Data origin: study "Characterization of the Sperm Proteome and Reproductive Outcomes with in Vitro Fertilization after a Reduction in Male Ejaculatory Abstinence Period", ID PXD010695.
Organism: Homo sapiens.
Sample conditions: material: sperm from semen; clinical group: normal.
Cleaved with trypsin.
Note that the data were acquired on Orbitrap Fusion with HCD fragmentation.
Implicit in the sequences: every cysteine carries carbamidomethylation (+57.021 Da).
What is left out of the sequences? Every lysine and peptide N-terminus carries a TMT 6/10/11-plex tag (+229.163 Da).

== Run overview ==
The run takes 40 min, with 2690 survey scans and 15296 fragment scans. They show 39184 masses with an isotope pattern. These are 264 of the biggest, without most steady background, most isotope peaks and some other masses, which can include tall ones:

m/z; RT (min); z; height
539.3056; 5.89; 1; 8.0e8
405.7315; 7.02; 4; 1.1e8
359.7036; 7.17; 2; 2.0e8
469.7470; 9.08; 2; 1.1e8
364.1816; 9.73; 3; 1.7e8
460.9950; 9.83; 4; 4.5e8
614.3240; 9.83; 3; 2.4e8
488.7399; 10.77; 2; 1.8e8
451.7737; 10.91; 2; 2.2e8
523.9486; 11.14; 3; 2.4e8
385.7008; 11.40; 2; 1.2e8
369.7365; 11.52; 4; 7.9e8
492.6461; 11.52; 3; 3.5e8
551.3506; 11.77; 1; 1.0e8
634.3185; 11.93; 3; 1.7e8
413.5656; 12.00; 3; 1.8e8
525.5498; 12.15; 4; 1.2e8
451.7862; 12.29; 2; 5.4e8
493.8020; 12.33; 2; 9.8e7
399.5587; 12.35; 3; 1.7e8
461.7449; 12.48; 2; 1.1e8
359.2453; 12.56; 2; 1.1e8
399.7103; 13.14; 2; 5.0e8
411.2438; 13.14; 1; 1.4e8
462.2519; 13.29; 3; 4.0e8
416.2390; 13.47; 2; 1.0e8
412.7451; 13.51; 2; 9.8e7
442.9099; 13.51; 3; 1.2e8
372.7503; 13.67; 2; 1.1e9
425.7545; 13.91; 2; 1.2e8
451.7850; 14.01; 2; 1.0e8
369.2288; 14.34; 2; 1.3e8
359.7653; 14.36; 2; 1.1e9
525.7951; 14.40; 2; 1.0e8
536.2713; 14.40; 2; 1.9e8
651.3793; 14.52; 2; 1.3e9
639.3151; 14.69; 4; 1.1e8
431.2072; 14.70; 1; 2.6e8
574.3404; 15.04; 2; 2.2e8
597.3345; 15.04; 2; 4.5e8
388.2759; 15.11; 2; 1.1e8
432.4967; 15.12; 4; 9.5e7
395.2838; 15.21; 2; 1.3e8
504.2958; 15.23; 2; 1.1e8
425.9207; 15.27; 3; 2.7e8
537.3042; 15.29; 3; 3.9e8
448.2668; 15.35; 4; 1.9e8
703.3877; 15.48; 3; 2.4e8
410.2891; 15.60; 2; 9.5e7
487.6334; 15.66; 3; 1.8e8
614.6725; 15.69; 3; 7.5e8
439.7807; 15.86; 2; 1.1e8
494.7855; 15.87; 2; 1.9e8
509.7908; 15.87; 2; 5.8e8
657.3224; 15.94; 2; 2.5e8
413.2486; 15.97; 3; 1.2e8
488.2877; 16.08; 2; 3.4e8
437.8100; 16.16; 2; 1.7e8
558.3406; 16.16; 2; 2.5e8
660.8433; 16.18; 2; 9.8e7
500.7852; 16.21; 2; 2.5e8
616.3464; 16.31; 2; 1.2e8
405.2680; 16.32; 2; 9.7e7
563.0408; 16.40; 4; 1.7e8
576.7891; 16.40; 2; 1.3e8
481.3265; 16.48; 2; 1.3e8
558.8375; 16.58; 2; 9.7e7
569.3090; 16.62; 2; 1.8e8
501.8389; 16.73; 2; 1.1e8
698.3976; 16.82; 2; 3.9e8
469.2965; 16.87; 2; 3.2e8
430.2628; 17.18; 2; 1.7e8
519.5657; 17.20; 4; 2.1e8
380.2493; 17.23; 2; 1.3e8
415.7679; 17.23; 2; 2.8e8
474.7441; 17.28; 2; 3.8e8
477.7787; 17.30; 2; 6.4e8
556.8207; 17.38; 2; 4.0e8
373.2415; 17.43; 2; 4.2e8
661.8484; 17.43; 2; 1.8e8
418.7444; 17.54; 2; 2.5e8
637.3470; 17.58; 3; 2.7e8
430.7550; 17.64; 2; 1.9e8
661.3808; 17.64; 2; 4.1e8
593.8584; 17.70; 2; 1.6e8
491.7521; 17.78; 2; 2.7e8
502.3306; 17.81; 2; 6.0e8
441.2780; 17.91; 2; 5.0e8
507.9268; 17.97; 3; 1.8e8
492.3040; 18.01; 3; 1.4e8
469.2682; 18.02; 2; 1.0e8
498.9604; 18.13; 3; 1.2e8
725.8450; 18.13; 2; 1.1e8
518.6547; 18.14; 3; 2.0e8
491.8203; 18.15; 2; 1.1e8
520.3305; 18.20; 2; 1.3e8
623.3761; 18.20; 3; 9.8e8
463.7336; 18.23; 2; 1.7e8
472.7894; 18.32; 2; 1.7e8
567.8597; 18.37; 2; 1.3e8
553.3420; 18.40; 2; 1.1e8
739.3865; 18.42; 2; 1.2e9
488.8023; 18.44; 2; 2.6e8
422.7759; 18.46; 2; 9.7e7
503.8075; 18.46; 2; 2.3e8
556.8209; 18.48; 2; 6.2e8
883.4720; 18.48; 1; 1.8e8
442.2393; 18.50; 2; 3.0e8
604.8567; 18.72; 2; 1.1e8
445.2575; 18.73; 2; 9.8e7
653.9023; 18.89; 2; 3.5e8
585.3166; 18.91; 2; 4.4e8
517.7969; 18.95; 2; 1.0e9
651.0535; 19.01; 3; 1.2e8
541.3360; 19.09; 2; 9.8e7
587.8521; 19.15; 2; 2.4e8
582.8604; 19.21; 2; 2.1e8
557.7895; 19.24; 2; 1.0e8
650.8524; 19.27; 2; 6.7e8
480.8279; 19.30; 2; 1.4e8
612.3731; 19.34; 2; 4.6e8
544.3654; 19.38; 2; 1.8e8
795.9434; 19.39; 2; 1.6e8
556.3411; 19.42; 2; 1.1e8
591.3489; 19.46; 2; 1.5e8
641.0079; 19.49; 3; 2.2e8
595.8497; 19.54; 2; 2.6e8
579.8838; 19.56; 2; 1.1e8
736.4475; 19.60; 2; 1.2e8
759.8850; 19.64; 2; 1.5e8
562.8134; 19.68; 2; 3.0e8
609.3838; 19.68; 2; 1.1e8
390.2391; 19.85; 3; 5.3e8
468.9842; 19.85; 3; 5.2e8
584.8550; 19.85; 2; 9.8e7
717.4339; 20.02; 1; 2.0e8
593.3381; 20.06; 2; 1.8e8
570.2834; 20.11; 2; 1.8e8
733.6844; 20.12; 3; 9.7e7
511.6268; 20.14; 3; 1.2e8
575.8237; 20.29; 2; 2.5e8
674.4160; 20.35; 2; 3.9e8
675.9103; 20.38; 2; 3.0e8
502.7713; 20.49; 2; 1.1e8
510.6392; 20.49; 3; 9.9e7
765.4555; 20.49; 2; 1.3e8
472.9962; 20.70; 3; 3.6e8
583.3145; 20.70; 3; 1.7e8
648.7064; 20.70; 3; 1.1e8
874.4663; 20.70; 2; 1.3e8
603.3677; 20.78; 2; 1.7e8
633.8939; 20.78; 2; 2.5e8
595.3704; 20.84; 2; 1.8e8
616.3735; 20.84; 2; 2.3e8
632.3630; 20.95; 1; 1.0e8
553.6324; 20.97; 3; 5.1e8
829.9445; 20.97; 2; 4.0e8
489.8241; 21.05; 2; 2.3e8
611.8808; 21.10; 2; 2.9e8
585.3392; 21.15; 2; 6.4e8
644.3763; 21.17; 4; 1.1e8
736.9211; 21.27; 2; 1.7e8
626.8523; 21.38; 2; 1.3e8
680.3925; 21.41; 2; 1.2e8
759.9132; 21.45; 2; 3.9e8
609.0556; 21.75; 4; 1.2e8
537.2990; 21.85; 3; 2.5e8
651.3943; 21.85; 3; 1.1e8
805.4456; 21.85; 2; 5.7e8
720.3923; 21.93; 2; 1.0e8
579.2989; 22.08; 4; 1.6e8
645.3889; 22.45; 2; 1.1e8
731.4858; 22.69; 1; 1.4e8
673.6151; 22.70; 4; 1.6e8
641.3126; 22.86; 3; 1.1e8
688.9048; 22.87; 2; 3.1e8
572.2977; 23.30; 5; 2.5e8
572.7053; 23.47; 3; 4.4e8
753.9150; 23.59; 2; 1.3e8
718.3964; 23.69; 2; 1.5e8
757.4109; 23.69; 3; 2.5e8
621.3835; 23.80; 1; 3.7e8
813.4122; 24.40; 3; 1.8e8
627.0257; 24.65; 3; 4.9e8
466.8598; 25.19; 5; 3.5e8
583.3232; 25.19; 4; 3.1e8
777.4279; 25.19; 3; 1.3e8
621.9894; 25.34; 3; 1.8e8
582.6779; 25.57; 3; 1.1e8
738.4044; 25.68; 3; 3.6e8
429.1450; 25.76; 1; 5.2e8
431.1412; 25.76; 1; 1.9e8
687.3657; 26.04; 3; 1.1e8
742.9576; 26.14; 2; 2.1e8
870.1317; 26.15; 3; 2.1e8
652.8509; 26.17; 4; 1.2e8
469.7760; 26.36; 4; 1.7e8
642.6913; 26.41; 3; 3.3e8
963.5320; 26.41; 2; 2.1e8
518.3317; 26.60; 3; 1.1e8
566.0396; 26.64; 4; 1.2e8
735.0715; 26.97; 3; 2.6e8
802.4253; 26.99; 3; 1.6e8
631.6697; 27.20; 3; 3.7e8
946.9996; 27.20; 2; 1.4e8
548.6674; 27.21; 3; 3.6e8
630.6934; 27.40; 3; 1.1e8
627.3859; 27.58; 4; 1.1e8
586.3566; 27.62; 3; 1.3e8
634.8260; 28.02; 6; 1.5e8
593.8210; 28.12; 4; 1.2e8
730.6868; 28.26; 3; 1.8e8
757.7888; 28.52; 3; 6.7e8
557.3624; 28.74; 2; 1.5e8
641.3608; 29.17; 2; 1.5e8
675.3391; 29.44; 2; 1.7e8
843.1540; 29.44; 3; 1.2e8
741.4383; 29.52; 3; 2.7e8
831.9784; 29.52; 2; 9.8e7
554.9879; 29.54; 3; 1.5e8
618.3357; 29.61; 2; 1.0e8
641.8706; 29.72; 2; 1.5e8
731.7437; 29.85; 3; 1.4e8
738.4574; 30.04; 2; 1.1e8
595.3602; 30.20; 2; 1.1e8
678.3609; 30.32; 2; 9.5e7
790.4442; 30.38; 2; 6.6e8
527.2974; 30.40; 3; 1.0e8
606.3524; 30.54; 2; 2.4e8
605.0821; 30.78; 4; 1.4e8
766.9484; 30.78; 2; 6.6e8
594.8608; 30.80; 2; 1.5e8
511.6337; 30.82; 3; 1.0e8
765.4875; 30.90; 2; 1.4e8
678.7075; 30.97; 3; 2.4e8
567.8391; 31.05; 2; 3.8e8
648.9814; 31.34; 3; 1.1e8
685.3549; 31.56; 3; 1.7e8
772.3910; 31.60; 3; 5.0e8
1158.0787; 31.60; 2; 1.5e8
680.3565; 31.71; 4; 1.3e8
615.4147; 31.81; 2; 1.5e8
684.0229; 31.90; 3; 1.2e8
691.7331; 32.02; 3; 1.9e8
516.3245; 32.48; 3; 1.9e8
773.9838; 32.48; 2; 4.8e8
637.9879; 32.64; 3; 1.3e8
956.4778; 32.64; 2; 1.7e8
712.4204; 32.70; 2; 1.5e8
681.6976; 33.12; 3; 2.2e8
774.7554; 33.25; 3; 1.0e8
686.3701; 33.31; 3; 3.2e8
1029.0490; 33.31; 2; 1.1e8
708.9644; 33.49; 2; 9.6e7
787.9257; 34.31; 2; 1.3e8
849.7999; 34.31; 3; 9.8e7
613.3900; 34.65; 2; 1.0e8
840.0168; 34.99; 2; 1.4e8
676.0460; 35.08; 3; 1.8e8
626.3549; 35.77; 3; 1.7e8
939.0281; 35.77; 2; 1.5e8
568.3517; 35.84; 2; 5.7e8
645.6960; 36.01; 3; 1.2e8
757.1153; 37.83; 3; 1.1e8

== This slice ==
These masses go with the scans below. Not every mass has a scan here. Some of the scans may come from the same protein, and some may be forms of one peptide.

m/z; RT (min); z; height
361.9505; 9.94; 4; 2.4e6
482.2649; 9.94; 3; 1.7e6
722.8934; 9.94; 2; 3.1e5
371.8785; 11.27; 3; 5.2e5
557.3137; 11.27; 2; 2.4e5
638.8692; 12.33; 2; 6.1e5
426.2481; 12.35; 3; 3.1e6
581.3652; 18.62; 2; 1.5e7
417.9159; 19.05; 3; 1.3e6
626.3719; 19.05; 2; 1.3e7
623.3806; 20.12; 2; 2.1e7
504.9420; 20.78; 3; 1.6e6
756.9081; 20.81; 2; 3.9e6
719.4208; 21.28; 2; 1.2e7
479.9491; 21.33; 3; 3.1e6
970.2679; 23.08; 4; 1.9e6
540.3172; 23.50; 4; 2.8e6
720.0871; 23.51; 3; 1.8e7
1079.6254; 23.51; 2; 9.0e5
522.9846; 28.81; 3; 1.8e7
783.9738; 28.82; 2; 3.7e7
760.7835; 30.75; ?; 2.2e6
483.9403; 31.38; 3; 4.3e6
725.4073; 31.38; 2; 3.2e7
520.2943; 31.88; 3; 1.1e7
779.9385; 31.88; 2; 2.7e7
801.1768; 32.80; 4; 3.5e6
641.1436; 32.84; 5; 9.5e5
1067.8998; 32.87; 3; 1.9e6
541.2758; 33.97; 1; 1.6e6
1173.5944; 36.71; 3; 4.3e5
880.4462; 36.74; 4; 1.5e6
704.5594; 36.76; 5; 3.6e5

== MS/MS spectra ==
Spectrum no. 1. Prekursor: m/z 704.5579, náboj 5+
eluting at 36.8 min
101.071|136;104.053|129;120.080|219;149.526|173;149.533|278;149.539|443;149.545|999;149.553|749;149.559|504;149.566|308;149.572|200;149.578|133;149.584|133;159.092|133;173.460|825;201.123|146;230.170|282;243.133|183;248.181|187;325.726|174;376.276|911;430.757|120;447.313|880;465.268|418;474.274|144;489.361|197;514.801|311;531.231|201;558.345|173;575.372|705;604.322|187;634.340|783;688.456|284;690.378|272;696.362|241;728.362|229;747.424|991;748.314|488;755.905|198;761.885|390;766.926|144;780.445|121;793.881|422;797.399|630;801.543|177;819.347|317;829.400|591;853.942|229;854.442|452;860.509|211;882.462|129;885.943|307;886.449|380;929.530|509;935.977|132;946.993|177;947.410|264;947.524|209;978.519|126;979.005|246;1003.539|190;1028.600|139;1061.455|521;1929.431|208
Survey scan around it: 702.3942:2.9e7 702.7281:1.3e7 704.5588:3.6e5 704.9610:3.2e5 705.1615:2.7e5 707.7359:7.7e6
Peak annotations: 101.071 immonium Q, 104.053 immonium M, 230.170 whole tag, 376.276 y1, 447.313 y2, 558.345 y3-NH3, 575.372 y3, 688.456 y4, 748.314 b4, 801.543 y5, 819.347 b5, 947.410 b6, 1061.455 b7
Ranked matches:
- CDQDAQNPLSAGLQGACLMETVELLQAK, probability 0.90

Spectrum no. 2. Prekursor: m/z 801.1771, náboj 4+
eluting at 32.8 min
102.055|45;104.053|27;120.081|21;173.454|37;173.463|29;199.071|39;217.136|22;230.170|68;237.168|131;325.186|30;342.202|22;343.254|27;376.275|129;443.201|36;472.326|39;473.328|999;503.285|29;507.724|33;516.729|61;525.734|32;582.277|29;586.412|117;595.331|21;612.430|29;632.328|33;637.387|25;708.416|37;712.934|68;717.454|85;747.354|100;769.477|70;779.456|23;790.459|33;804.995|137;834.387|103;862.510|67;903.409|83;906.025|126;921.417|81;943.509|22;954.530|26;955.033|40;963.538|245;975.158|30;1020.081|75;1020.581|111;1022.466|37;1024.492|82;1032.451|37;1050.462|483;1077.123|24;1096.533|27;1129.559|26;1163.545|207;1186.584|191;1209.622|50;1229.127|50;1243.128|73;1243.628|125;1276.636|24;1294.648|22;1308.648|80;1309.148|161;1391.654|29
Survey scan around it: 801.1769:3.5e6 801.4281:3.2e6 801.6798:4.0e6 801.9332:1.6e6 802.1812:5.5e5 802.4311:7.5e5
Peak annotations: 102.055 immonium E, 104.053 immonium M, 230.170 whole tag, 237.168 y2++, 325.186 int(PLN), 342.202 int(LLD), 343.254 b1, 376.275 y1, 473.328 y2, 503.285 b2, 586.412 y3, 632.328 b3, 712.934 y10++, 717.454 y4, 747.354 b4, 769.477 y11++, 804.995 y12++, 834.387 b5, 862.510 y13++, 903.409 b6-H2O, 906.025 y14++, 921.417 b6, 954.530 y15-H2O++, 955.033 y15-NH3++, 963.538 y15++, 1020.081 y16++, 1020.581 y16++ isotope, 1022.466 a7, 1024.492 b16++, 1032.451 b7-H2O, 1050.462 b7, 1129.559 b18++, 1163.545 b8, 1186.584 b19++, 1243.128 b20++, 1243.628 b20++ isotope, 1276.636 b9, 1308.648 b21++, 1309.148 b21++ isotope, 1391.654 b10
Ranked matches:
- ICEDSSELLDSDALNRPLNIMIPK, probability 0.99

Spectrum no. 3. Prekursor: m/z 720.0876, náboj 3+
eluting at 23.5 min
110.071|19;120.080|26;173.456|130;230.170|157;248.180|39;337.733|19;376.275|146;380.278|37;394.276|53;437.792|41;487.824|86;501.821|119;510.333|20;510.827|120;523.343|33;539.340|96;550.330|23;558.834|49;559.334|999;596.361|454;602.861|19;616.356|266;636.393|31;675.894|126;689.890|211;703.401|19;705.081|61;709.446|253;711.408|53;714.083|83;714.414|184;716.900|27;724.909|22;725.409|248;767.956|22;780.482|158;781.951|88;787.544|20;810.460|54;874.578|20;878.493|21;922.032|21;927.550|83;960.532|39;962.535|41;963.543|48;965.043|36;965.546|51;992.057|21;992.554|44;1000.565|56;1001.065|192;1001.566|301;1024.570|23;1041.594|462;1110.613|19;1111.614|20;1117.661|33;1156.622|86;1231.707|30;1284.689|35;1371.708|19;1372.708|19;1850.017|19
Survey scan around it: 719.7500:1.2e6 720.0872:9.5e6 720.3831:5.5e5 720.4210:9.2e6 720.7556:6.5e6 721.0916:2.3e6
Peak annotations: 120.080 immonium F, 230.170 whole tag, 337.733 b2++, 376.275 y1, 394.276 b3++, 437.792 b4++, 501.821 b5++, 539.340 y2, 550.330 b6-H2O++, 559.334 b6++, 596.361 y3, 616.356 b7++, 689.890 b8++, 709.446 y4, 714.083 prec-H2O+++, 714.414 prec-NH3+++, 716.900 b9-NH3++, 725.409 b9++, 780.482 y5, 781.951 b10++, 787.544 b3, 810.460 b11++, 874.578 b4, 927.550 y6, 1024.570 y7-NH3, 1041.594 y7, 1117.661 b6, 1156.622 y8, 1231.707 b7, 1284.689 y9, 1371.708 y10, 1372.708 y10 isotope
Ranked matches:
- SKLSQN[Deamidated]NFALGYK, probability 0.98

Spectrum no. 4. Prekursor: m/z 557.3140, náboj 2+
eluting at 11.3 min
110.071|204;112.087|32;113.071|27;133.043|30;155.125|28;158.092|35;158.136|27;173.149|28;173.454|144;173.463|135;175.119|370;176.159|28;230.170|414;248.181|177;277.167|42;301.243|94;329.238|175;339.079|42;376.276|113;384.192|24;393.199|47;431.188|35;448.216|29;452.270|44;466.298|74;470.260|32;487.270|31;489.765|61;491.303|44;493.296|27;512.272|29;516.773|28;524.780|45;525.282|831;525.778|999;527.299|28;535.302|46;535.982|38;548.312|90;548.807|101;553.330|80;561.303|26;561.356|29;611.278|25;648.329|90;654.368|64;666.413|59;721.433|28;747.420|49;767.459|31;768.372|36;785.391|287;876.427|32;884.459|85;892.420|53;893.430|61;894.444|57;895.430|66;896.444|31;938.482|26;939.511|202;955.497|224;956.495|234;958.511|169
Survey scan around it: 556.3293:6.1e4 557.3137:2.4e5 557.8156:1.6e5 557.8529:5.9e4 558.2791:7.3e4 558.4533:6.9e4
Peak annotations: 110.071 immonium H, 112.087 immonium R-NH3, 158.092 y1-NH3, 175.119 y1, 230.170 whole tag, 301.243 a1, 329.238 b1, 384.192 y7-H2O++, 393.199 y7++, 431.188 y4-NH3, 448.216 y4, 466.298 b2, 470.260 b7++, 548.312 prec-H2O++, 553.330 b3, 561.303 y5, 648.329 y6, 666.413 b4, 767.459 b5, 768.372 y7-NH3, 785.391 y7, 939.511 b7
Ranked matches:
- VHSITGDR, probability 0.99

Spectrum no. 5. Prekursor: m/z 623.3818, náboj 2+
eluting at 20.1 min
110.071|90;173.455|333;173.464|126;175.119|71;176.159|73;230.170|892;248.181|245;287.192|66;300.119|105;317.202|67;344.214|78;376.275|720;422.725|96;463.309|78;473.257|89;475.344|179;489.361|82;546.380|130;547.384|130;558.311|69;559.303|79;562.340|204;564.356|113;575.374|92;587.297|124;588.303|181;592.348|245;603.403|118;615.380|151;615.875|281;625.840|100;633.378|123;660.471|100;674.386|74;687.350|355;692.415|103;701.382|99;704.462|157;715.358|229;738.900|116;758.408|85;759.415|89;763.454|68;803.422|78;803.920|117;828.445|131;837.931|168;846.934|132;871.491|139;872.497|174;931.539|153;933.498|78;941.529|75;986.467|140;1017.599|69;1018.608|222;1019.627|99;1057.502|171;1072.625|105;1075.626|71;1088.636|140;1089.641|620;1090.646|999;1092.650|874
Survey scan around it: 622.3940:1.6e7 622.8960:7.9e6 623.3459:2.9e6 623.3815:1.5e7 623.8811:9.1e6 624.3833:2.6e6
Peak annotations: 230.170 whole tag, 287.192 b1, 344.214 b2, 376.275 y1, 489.361 y2, 546.380 y3, 559.303 a4, 587.297 b4
Ranked matches:
- GGNELGLK, probability 0.90

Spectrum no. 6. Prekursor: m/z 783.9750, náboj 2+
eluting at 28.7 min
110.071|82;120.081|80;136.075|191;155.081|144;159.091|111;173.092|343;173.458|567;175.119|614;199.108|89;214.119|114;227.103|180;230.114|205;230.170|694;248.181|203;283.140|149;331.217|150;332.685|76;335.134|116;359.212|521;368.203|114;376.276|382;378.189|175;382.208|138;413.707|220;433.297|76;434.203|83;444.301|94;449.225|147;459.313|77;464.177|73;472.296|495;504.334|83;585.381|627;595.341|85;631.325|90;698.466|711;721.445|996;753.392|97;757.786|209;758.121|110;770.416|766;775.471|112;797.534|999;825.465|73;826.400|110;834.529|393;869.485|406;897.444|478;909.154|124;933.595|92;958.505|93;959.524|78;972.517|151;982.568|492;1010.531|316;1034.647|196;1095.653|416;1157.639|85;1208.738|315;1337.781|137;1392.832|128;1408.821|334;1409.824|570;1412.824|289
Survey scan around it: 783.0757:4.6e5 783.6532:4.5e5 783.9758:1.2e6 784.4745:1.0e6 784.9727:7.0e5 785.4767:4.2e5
Peak annotations: 155.081 int(PG), 175.119 y1, 230.170 whole tag, 283.140 int(PGQ), 331.217 a1, 359.212 b1, 382.208 int(VPGQ), 444.301 a2, 472.296 b2, 585.381 b3, 698.466 b4, 753.392 y7-NH3, 770.416 y7, 797.534 b5, 869.485 y8, 933.595 b7-H2O, 982.568 y9, 1095.653 y10, 1208.738 y11, 1392.832 b11
Ranked matches:
- ELLIVPGQVVDR, probability 0.99

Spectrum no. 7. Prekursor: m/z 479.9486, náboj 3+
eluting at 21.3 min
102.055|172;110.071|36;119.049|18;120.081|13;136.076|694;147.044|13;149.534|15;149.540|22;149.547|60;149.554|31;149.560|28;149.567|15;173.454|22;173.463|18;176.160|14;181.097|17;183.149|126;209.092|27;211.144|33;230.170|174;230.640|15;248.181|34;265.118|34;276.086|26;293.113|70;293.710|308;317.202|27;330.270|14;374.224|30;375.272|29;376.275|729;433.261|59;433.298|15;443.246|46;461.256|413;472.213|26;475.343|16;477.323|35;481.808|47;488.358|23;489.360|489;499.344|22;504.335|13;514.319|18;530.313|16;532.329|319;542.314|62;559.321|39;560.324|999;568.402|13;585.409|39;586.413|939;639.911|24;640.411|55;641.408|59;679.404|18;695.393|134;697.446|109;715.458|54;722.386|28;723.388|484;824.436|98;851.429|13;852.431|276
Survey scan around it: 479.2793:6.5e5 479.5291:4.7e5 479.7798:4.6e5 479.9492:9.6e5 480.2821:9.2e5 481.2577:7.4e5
Peak annotations: 102.055 immonium E, 136.076 immonium Y, 183.149 int(PL-CO), 211.144 int(PL), 230.170 whole tag, 265.118 int(YE-CO), 293.113 int(YE), 293.710 y3++, 317.202 b1, 374.224 b2, 376.275 y1, 433.261 a3, 443.246 b3-H2O, 461.256 b3, 489.360 y2, 532.329 a4, 542.314 b4-H2O, 560.324 b4, 568.402 y3-H2O, 586.413 y3, 695.393 a5, 697.446 y4-H2O, 715.458 y4, 723.388 b5, 824.436 a6, 852.431 b6
Ranked matches:
- SGSVYEPLK, probability 0.99

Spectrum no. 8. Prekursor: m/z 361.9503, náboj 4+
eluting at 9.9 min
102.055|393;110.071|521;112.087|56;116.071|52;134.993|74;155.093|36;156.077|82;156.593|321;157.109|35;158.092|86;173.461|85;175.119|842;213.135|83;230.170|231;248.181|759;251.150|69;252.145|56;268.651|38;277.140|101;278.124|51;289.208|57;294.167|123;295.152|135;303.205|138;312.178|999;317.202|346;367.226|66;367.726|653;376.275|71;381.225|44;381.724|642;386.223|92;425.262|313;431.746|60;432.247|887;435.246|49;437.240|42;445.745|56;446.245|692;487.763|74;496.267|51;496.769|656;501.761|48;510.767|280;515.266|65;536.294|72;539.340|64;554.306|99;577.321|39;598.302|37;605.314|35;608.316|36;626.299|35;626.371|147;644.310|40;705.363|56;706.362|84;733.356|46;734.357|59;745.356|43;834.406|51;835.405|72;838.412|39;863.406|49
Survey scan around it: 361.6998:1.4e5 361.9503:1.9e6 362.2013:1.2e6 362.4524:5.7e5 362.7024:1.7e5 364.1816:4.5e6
Peak annotations: 102.055 immonium E, 110.071 immonium H, 112.087 immonium R-NH3, 156.593 y2++, 157.109 y1-H2O, 158.092 y1-NH3, 175.119 y1, 213.135 y3++, 230.170 whole tag, 268.651 y4-H2O++, 294.167 y2-H2O, 295.152 y2-NH3, 312.178 y2, 425.262 y3, 536.294 y4-H2O, 554.306 y4
Ranked matches:
- NGETLFELHR, probability 0.90

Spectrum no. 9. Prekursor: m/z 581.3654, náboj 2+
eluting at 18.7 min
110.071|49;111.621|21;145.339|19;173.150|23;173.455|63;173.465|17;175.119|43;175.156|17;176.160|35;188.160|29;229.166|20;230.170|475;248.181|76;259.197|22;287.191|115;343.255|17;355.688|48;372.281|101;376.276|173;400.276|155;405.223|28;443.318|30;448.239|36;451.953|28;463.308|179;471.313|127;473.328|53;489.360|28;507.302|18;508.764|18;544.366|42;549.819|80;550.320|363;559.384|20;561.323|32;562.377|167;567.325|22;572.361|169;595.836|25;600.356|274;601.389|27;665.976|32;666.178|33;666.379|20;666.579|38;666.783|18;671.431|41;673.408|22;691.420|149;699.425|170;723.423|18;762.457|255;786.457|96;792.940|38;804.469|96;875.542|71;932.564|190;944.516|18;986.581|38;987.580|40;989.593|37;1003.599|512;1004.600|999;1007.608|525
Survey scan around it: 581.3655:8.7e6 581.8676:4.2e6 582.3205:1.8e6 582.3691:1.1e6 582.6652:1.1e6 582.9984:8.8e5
Peak annotations: 230.170 whole tag, 259.197 a1, 287.191 b1, 372.281 a2, 376.276 y1, 400.276 b2, 443.318 a3, 463.308 y2, 471.313 b3, 544.366 y3-H2O, 562.377 y3, 572.361 prec-H2O++, 600.356 b4, 671.431 a5, 673.408 y4-H2O, 691.420 y4, 699.425 b5, 762.457 y5, 786.457 b6, 875.542 y6
Ranked matches:
- GLAEVSK, probability 0.99

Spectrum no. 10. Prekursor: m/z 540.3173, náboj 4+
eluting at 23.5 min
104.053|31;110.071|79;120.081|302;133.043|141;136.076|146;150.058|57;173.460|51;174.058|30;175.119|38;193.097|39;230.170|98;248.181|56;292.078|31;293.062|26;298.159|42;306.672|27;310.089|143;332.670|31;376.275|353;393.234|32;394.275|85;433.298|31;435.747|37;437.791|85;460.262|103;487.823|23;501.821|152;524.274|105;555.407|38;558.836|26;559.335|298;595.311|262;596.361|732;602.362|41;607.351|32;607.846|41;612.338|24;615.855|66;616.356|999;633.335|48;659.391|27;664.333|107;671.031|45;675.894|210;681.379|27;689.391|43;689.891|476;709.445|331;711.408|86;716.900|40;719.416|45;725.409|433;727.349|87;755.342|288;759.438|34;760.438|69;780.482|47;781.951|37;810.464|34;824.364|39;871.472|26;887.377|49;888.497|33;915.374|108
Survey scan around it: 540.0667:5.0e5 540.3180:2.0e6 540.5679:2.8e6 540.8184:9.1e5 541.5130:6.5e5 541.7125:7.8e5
The same neutral mass as scan 3, at another charge and at about the same time. Shared peaks include that scan's b8++, b9++, b10++, b11++, y1, y3, y4 and y5.
Peak annotations: 120.081 immonium F, 136.076 immonium Y, 230.170 whole tag, 376.275 y1, 394.275 b3++, 437.791 b4++, 501.821 b5++, 559.335 b6++, 596.361 y3, 607.351 b7-H2O++, 607.846 b7-NH3++, 616.356 b7++, 681.379 b8-NH3++, 689.891 b8++, 709.445 y4, 716.900 b9-NH3++, 725.409 b9++, 780.482 y5, 781.951 b10++, 810.464 b11++
Ranked matches:
- SKLSQN[Deamidated]NFALGYK, probability 0.80
- SKLSQNN[Deamidated]FALGYK, probability 0.15

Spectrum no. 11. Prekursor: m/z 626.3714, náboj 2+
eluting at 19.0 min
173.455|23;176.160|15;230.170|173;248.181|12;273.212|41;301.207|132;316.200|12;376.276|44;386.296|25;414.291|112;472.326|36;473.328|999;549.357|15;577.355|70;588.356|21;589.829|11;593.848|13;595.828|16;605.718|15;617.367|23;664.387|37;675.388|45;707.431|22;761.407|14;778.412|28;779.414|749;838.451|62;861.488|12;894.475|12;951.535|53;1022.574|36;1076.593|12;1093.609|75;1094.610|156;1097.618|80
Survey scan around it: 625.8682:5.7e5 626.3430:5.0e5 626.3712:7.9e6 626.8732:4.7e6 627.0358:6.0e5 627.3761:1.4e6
Peak annotations: 230.170 whole tag, 273.212 a1, 301.207 b1, 376.276 y1, 386.296 a2, 414.291 b2, 473.328 y2, 549.357 a3, 577.355 b3, 588.356 y3, 617.367 prec-H2O++, 664.387 b4, 675.388 y4, 761.407 b5-H2O, 779.414 b5, 838.451 y5, 951.535 y6
Ranked matches:
- ALYSDPK, probability 0.99

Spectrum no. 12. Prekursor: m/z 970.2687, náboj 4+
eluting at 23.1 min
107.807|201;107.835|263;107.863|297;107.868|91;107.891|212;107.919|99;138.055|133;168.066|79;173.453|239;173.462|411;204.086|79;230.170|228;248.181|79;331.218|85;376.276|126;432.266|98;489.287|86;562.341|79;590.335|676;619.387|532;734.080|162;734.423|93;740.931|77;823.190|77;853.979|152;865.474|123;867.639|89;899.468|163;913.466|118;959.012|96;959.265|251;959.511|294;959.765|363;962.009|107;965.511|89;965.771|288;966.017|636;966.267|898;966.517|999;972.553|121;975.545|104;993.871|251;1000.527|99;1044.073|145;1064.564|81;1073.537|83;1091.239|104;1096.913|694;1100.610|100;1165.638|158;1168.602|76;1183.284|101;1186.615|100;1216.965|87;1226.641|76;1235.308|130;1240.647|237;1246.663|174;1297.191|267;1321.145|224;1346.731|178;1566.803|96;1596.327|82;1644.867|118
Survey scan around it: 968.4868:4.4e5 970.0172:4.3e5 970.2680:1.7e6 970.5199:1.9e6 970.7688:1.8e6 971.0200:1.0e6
Peak annotations: 230.170 whole tag, 331.218 b1, 376.276 y1, 432.266 b2, 489.287 b3, 562.341 a4, 590.335 b4, 619.387 y7++, 734.080 y15+++, 740.931 y9++, 853.979 y11++, 899.468 b7, 965.771 prec-H2O++++, 966.017 prec-NH3++++, 966.267 prec-NH3++++ isotope, 966.517 prec-NH3++++ 2nd isotope, 975.545 y13++, 993.871 y22+++, 1044.073 y14++, 1064.564 y24+++, 1073.537 b9, 1096.913 y25+++, 1100.610 y15++, 1168.602 b10-H2O, 1183.284 y28+++, 1186.615 b10, 1246.663 y17++, 1297.191 y18++, 1321.145 b22++, 1346.731 y19++, 1596.327 y24++, 1644.867 y25++
Ranked matches:
- TTGTPPDSSLVTYELHSRPEQDKFSQAAK, probability 0.99

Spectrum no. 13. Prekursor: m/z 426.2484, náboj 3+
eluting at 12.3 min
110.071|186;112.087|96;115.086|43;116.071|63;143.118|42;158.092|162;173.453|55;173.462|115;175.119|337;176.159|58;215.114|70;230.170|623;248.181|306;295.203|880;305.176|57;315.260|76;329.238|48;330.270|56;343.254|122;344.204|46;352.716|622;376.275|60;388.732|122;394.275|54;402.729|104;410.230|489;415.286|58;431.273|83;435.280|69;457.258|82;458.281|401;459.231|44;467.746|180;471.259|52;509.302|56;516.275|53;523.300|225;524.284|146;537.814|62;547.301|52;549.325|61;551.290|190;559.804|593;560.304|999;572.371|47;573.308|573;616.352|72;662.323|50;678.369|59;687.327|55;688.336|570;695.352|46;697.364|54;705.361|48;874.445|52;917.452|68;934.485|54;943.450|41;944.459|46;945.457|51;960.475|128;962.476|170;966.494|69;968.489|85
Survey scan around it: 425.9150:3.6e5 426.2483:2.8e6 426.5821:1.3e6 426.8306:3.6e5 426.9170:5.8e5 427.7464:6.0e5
Peak annotations: 112.087 immonium R-NH3, 158.092 y1-NH3, 175.119 y1, 215.114 y2-NH3, 230.170 whole tag, 295.203 y3++, 315.260 a1, 343.254 b1, 344.204 y4-NH3++, 352.716 y4++, 410.230 y5++, 415.286 int(KG), 458.281 b2, 459.231 y6-NH3++, 467.746 y6++, 523.300 b5++, 572.371 y3-NH3, 573.308 b3, 688.336 b4, 917.452 y6-NH3, 934.485 y6
Ranked matches:
- IDDDKGR, probability 0.99

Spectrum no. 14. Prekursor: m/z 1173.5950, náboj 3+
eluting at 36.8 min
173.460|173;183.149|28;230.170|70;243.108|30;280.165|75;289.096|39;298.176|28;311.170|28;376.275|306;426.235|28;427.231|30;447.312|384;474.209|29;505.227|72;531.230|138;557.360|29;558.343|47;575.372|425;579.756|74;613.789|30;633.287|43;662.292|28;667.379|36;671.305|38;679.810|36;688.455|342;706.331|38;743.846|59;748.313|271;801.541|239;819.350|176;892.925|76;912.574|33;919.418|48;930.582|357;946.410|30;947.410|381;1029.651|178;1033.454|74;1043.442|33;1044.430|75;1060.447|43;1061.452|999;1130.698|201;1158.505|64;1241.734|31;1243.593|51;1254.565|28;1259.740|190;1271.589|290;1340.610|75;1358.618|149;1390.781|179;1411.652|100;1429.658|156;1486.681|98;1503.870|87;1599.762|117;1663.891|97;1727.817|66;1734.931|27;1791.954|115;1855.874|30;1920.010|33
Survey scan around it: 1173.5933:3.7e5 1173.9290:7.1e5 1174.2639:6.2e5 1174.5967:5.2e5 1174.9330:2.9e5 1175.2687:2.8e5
The same neutral mass as scan 1, in a different charge state and at about the same time. Shared peaks include that scan's b5, b6, b7, y1, y2, y3, y4 and y5.
Peak annotations: 230.170 whole tag, 243.108 int(QN), 280.165 int(PLS-H2O), 289.096 int(GAC), 298.176 int(PLS), 376.275 y1, 426.235 int(PLSAG), 447.312 y2, 505.227 b2, 557.360 y3-H2O, 558.343 y3-NH3, 575.372 y3, 633.287 b3, 688.455 y4, 748.313 b4, 801.541 y5, 819.350 b5, 912.574 y6-H2O, 919.418 a6, 930.582 y6, 947.410 b6, 1029.651 y7, 1033.454 a7, 1043.442 b7-H2O, 1044.430 b7-NH3, 1061.452 b7, 1130.698 y8, 1158.505 b8, 1241.734 y9-H2O, 1243.593 a9, 1254.565 b9-NH3, 1259.740 y9, 1271.589 b9, 1340.610 b10-H2O, 1358.618 b10, 1390.781 y10, 1411.652 b11-H2O, 1429.658 b11, 1486.681 b12, 1503.870 y11, 1599.762 b13, 1663.891 y12, 1727.817 b14, 1734.931 y13, 1791.954 y14, 1855.874 b16, 1920.010 y15
Ranked matches:
- CDQDAQNPLSAGLQGACLMETVELLQAK, probability 0.99

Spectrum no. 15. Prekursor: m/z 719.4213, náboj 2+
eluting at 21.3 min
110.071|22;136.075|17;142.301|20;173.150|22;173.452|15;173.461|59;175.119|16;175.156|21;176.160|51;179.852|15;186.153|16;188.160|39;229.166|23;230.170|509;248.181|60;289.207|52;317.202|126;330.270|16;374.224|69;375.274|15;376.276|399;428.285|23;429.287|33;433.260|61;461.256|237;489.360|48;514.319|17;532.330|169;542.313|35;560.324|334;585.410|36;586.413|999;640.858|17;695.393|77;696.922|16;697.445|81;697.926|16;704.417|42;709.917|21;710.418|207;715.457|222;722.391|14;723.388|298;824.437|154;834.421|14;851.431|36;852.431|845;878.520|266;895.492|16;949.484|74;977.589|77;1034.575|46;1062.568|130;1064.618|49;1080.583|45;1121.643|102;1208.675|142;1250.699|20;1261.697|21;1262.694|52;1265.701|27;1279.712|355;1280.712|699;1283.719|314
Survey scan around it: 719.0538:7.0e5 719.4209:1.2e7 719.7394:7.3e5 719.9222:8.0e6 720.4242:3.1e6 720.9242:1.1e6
Same neutral mass as scan 7, in a different charge state and at about the same time. Recurring here: that scan's b3, b4, b5, b6, y1, y2, y3 and y4.
Peak annotations: 136.075 immonium Y, 230.170 whole tag, 289.207 a1, 317.202 b1, 374.224 b2, 376.276 y1, 433.260 a3, 461.256 b3, 489.360 y2, 532.330 a4, 542.313 b4-H2O, 560.324 b4, 586.413 y3, 695.393 a5, 697.445 y4-H2O, 710.418 prec-H2O++, 715.457 y4, 723.388 b5, 824.437 a6, 834.421 b6-H2O, 852.431 b6, 878.520 y5, 949.484 b7, 977.589 y6, 1034.575 a8, 1062.568 b8, 1064.618 y7, 1121.643 y8
Ranked matches:
- SGSVYEPLK, probability 0.99

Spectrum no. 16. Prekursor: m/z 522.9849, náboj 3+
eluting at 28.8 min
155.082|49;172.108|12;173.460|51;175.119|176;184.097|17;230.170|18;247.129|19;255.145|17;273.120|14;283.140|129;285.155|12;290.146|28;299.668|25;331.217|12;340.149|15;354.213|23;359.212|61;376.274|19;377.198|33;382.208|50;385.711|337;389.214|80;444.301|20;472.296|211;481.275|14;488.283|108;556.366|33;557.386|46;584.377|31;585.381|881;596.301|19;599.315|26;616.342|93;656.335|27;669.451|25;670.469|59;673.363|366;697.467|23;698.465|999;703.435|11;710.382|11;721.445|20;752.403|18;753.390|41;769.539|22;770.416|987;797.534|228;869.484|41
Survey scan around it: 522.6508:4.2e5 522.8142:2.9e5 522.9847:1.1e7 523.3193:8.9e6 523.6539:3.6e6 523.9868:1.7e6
Same neutral mass as scan 6, at another charge and at about the same time. Recurring here: that scan's b1, b2, b3, b4, b5, y1, y7 and y8.
Peak annotations: 155.082 int(PG), 175.119 y1, 230.170 whole tag, 273.120 y2-NH3, 283.140 int(PGQ), 285.155 int(GQV), 290.146 y2, 299.668 y5-H2O++, 331.217 a1, 359.212 b1, 377.198 y7-NH3++, 382.208 int(VPGQ), 385.711 y7++, 389.214 y3, 444.301 a2, 472.296 b2, 481.275 int(PGQVV), 488.283 y4, 557.386 a3, 585.381 b3, 596.301 int(PGQVVD), 599.315 y5-NH3, 616.342 y5, 656.335 y6-NH3, 670.469 a4, 673.363 y6, 698.465 b4, 752.403 y7-H2O, 753.390 y7-NH3, 769.539 a5, 770.416 y7, 797.534 b5, 869.484 y8
Ranked matches:
- ELLIVPGQVVDR, probability 0.99

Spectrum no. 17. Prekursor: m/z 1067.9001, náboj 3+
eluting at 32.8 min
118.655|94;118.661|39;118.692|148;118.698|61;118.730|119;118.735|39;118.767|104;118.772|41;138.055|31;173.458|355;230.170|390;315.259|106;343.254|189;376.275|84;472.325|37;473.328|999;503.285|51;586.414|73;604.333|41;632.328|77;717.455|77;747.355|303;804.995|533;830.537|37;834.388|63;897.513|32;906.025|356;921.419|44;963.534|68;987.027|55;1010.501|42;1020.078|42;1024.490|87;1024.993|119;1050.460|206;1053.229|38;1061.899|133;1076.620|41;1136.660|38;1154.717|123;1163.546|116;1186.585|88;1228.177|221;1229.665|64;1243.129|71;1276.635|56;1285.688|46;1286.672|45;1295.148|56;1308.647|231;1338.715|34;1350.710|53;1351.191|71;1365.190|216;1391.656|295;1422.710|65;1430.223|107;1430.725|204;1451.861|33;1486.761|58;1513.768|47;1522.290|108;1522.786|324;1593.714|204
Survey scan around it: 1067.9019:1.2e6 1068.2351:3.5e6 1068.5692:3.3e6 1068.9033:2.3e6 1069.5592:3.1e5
The same neutral mass as scan 2, at another charge and at about the same time. Shared peaks include scan 2's y1, y2, y3, y4, y12++, y14++, y15++ and y16++.
Peak annotations: 230.170 whole tag, 315.259 a1, 343.254 b1, 376.275 y1, 473.328 y2, 503.285 b2, 586.414 y3, 604.333 a3, 632.328 b3, 717.455 y4, 747.355 b4, 804.995 y12++, 830.537 y5, 834.388 b5, 897.513 y14-NH3++, 906.025 y14++, 921.419 b6, 963.534 y15++, 1020.078 y16++, 1024.490 b16++, 1024.993 b16++ isotope, 1050.460 b7, 1061.899 prec-H2O+++, 1076.620 y17++, 1154.717 y8, 1163.546 b8, 1186.585 b19++, 1228.177 y20++, 1243.129 b20++, 1276.635 b9, 1285.688 y21++, 1308.647 b21++, 1365.190 b22++, 1391.656 b10, 1430.223 y23++, 1430.725 y23++ isotope, 1593.714 b12
Ranked matches:
- ICEDSSELLDSDALNRPLNIMIPK, probability 0.99

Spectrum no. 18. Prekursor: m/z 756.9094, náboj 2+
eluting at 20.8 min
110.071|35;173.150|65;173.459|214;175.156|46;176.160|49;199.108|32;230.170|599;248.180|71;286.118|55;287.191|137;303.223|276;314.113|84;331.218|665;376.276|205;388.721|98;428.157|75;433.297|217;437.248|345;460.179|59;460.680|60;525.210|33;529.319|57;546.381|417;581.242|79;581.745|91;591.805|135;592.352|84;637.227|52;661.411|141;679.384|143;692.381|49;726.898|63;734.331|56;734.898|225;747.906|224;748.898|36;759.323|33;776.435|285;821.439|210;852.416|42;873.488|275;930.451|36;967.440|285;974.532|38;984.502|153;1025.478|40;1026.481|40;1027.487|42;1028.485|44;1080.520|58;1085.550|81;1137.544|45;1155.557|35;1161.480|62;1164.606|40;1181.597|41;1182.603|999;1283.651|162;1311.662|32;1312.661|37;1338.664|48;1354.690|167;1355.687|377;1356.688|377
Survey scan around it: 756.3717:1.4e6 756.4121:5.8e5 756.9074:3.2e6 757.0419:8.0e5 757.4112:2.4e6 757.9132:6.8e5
Peak annotations: 199.108 int(PT), 230.170 whole tag, 303.223 a1, 331.218 b1, 376.276 y1, 433.297 y2, 529.319 b3, 546.381 y3, 591.805 y8++, 637.227 int(PTYCD), 661.411 y4, 692.381 b4, 747.906 prec-H2O++, 821.439 y5, 852.416 b5, 967.440 b6, 984.502 y6, 1080.520 b7, 1085.550 y7, 1137.544 b8, 1182.603 y8
Ranked matches:
- TPTYCDLGK, probability 0.99

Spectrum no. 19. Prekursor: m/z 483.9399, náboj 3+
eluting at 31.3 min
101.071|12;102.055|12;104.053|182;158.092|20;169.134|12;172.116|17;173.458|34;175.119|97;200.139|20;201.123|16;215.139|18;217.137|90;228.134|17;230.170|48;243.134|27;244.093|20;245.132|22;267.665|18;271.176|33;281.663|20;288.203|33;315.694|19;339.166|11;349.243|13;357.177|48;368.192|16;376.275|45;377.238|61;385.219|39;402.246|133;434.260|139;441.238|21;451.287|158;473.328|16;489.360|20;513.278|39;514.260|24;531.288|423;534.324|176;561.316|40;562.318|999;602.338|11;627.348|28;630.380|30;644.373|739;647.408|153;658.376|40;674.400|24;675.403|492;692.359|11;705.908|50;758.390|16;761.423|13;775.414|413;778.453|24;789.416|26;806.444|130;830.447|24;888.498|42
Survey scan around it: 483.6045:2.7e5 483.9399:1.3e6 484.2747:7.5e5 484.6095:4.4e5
Peak annotations: 101.071 immonium Q, 102.055 immonium E, 104.053 immonium M, 158.092 y1-NH3, 175.119 y1, 200.139 int(NL-CO), 215.139 int(IE-CO), 217.137 int(IM-CO), 228.134 int(NL), 230.170 whole tag, 243.134 int(IE), 244.093 int(EN), 245.132 int(IM), 271.176 y2-NH3, 288.203 y2, 339.166 int(IEN-H2O), 349.243 a1, 357.177 int(IEN), 377.238 b1, 385.219 y3-NH3, 402.246 y3, 434.260 b2, 513.278 y4-H2O, 514.260 y4-NH3, 531.288 y4, 534.324 a3, 562.318 b3, 627.348 y5-NH3, 644.373 y5, 647.408 a4, 658.376 b4-NH3, 675.403 b4, 758.390 y6-NH3, 775.414 y6, 778.453 a5, 789.416 b5-NH3, 806.444 b5, 888.498 y7
Ranked matches:
- FGQIMIENLR, probability 0.99

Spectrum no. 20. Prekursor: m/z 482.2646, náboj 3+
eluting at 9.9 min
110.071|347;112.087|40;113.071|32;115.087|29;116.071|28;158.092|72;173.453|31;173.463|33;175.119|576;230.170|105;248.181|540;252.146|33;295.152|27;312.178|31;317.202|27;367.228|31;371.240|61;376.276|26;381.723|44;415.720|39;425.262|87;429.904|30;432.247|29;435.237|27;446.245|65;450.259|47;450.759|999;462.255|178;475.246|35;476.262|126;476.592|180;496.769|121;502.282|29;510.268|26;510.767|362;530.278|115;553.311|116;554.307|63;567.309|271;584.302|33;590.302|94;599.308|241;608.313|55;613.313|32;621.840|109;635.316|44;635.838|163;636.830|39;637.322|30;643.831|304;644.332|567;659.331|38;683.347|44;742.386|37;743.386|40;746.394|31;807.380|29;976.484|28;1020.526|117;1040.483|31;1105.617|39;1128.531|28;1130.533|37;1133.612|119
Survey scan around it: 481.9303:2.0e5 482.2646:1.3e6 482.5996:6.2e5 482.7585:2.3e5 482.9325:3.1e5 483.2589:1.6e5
Same neutral mass as scan 8, in a different charge state and at about the same time. The peaks in common include that scan's y1, y2, y3 and y4.
Peak annotations: 110.071 immonium H, 112.087 immonium R-NH3, 158.092 y1-NH3, 175.119 y1, 230.170 whole tag, 295.152 y2-NH3, 312.178 y2, 425.262 y3, 476.262 prec-H2O+++, 476.592 prec-NH3+++, 502.282 a3, 530.278 b3, 554.307 y4, 613.313 b4-H2O, 635.838 b9++, 1020.526 b7, 1105.617 a8, 1133.612 b8
Ranked matches:
- NGETLFELHR, probability 0.95

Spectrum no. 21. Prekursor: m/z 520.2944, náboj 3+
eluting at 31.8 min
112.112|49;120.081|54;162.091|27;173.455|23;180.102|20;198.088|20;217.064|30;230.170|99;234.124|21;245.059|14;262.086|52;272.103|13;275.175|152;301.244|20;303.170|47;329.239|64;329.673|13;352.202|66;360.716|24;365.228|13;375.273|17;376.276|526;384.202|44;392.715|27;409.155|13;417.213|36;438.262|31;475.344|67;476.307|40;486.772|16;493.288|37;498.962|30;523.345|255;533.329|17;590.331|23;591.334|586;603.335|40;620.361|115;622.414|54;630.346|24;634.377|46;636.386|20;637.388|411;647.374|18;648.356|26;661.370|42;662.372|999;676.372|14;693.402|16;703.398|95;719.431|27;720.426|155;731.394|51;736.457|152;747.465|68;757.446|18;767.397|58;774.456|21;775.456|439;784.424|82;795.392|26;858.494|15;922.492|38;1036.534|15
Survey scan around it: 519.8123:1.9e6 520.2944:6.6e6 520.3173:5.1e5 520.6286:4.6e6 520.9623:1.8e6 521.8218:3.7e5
Peak annotations: 120.081 immonium F, 230.170 whole tag, 262.086 int(M[Oxidation]N), 301.244 a1, 329.239 b1, 360.716 y4-CH4SO++, 376.276 y1, 384.202 y4-NH3++, 392.715 y4++, 409.155 int(M[Oxidation]NF), 476.307 b2, 498.962 prec-CH4SO+++, 523.345 y2, 591.334 b3, 620.361 y3-NH3, 634.377 a4, 637.388 y3, 662.372 b4, 720.426 y4-CH4SO, 747.465 a5, 757.446 b5-H2O, 767.397 y4-NH3, 775.456 b5, 784.424 y4, 858.494 b6-CH4SO, 922.492 b6, 1036.534 b7
Ranked matches:
- VFDAIM[Oxidation]NFK, probability 0.99

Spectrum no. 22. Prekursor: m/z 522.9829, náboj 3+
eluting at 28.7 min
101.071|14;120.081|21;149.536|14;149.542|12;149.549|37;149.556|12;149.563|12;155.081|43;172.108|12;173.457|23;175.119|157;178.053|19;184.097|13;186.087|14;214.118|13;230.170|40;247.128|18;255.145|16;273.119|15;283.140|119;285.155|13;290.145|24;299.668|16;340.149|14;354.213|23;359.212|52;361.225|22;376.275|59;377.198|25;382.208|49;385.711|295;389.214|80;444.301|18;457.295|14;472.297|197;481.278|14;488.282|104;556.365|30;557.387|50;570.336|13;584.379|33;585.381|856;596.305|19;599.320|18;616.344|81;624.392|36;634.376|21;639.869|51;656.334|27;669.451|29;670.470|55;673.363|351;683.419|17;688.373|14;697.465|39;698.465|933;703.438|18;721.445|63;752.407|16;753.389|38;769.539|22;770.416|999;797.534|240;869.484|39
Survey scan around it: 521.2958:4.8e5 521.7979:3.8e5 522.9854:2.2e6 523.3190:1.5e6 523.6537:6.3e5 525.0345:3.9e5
Same precursor as scan 16 and at about the same time. Shared peaks include scan 16's y2, y3, y4, y5, y6, y7, y7++ and y8.
Peak annotations: 101.071 immonium Q, 155.081 int(PG), 175.119 y1, 186.087 int(GQ), 230.170 whole tag, 273.119 y2-NH3, 283.140 int(PGQ), 285.155 int(GQV), 290.145 y2, 299.668 y5-H2O++, 359.212 b1, 377.198 y7-NH3++, 382.208 int(VPGQ), 385.711 y7++, 389.214 y3, 444.301 a2, 472.297 b2, 481.278 int(PGQVV), 488.282 y4, 557.387 a3, 585.381 b3, 596.305 int(PGQVVD), 599.320 y5-NH3, 616.344 y5, 656.334 y6-NH3, 670.470 a4, 673.363 y6, 698.465 b4, 752.407 y7-H2O, 753.389 y7-NH3, 769.539 a5, 770.416 y7, 797.534 b5, 869.484 y8
Ranked matches:
- ELLIVPGQVVDR, probability 0.99

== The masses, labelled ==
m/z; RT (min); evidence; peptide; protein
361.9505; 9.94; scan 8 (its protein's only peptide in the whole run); NGETLFELHR; FAM111A (rests on one peptide)
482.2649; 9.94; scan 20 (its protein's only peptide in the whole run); NGETLFELHR; FAM111A (rests on one peptide)
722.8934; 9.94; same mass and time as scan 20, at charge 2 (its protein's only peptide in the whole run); NGETLFELHR; FAM111A (rests on one peptide)
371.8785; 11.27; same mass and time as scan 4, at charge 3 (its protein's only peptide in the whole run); VHSITGDR; ANGPTL4 (rests on one peptide)
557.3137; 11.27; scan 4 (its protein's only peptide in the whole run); VHSITGDR; ANGPTL4 (rests on one peptide)
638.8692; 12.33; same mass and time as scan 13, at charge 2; IDDDKGR; PHKB
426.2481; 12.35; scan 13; IDDDKGR; PHKB
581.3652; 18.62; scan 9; GLAEVSK; SCPEP1
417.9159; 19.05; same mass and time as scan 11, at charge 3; ALYSDPK; SCPEP1
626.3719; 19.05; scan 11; ALYSDPK; SCPEP1
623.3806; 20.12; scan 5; GGNELGLK; LCMT1
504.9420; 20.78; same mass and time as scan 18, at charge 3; TPTYCDLGK; VDAC3
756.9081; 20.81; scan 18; TPTYCDLGK; VDAC3
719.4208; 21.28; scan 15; SGSVYEPLK; PHKB
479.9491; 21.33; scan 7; SGSVYEPLK; PHKB
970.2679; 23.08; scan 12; TTGTPPDSSLVTYELHSRPEQDKFSQAAK; DCTN2
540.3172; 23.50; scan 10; SKLSQN[Deamidated]NFALGYK (site uncertain); VDAC3
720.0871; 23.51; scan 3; SKLSQN[Deamidated]NFALGYK; VDAC3
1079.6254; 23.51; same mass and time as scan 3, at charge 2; SKLSQN[Deamidated]NFALGYK; VDAC3
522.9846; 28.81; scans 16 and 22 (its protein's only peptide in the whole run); ELLIVPGQVVDR; ALOX15B (rests on one peptide)
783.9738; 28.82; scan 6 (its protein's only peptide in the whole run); ELLIVPGQVVDR; ALOX15B (rests on one peptide)
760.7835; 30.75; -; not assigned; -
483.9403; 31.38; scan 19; FGQIMIENLR; LCMT1
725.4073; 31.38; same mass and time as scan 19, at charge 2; FGQIMIENLR; LCMT1
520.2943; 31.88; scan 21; VFDAIM[Oxidation]NFK; EEF2
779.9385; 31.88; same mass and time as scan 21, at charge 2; VFDAIM[Oxidation]NFK; EEF2
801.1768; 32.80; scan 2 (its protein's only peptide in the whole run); ICEDSSELLDSDALNRPLNIMIPK; TNPO2 (rests on one peptide)
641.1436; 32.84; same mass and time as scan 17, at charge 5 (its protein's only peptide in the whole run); ICEDSSELLDSDALNRPLNIMIPK; TNPO2 (rests on one peptide)
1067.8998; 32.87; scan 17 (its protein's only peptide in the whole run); ICEDSSELLDSDALNRPLNIMIPK; TNPO2 (rests on one peptide)
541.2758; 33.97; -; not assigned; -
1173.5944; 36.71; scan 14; CDQDAQNPLSAGLQGACLMETVELLQAK; DCTN2
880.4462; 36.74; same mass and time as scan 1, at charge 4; CDQDAQNPLSAGLQGACLMETVELLQAK; DCTN2
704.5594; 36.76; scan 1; CDQDAQNPLSAGLQGACLMETVELLQAK; DCTN2

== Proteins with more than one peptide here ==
- Scans 1, 12 and 14: 2 peptides of Dynactin subunit 2 (DCTN2, Q13561). These scans cover residues 195-223 and 240-267 of its 401 residues.
- Scans 3, 10 and 18: 2 peptides of Non-selective voltage-gated ion channel VDAC3 (VDAC3, Q9Y277). These scans cover residues 4-12 and 162-174 of its 283 residues.
- Scans 5 and 19: 2 peptides of Leucine carboxyl methyltransferase 1 (LCMT1, Q9UIC8). These scans cover residues 237-246 and 323-330 of its 334 residues.
- Scans 7, 13 and 15: 2 peptides of Phosphorylase b kinase regulatory subunit beta (PHKB, Q93100). These scans cover residues 25-33 and 104-110 of its 1093 residues.
- Scans 9 and 11: 2 peptides of Retinoid-inducible serine carboxypeptidase (SCPEP1, Q9HB40). These scans cover residues 226-232 and 401-407 of its 452 residues.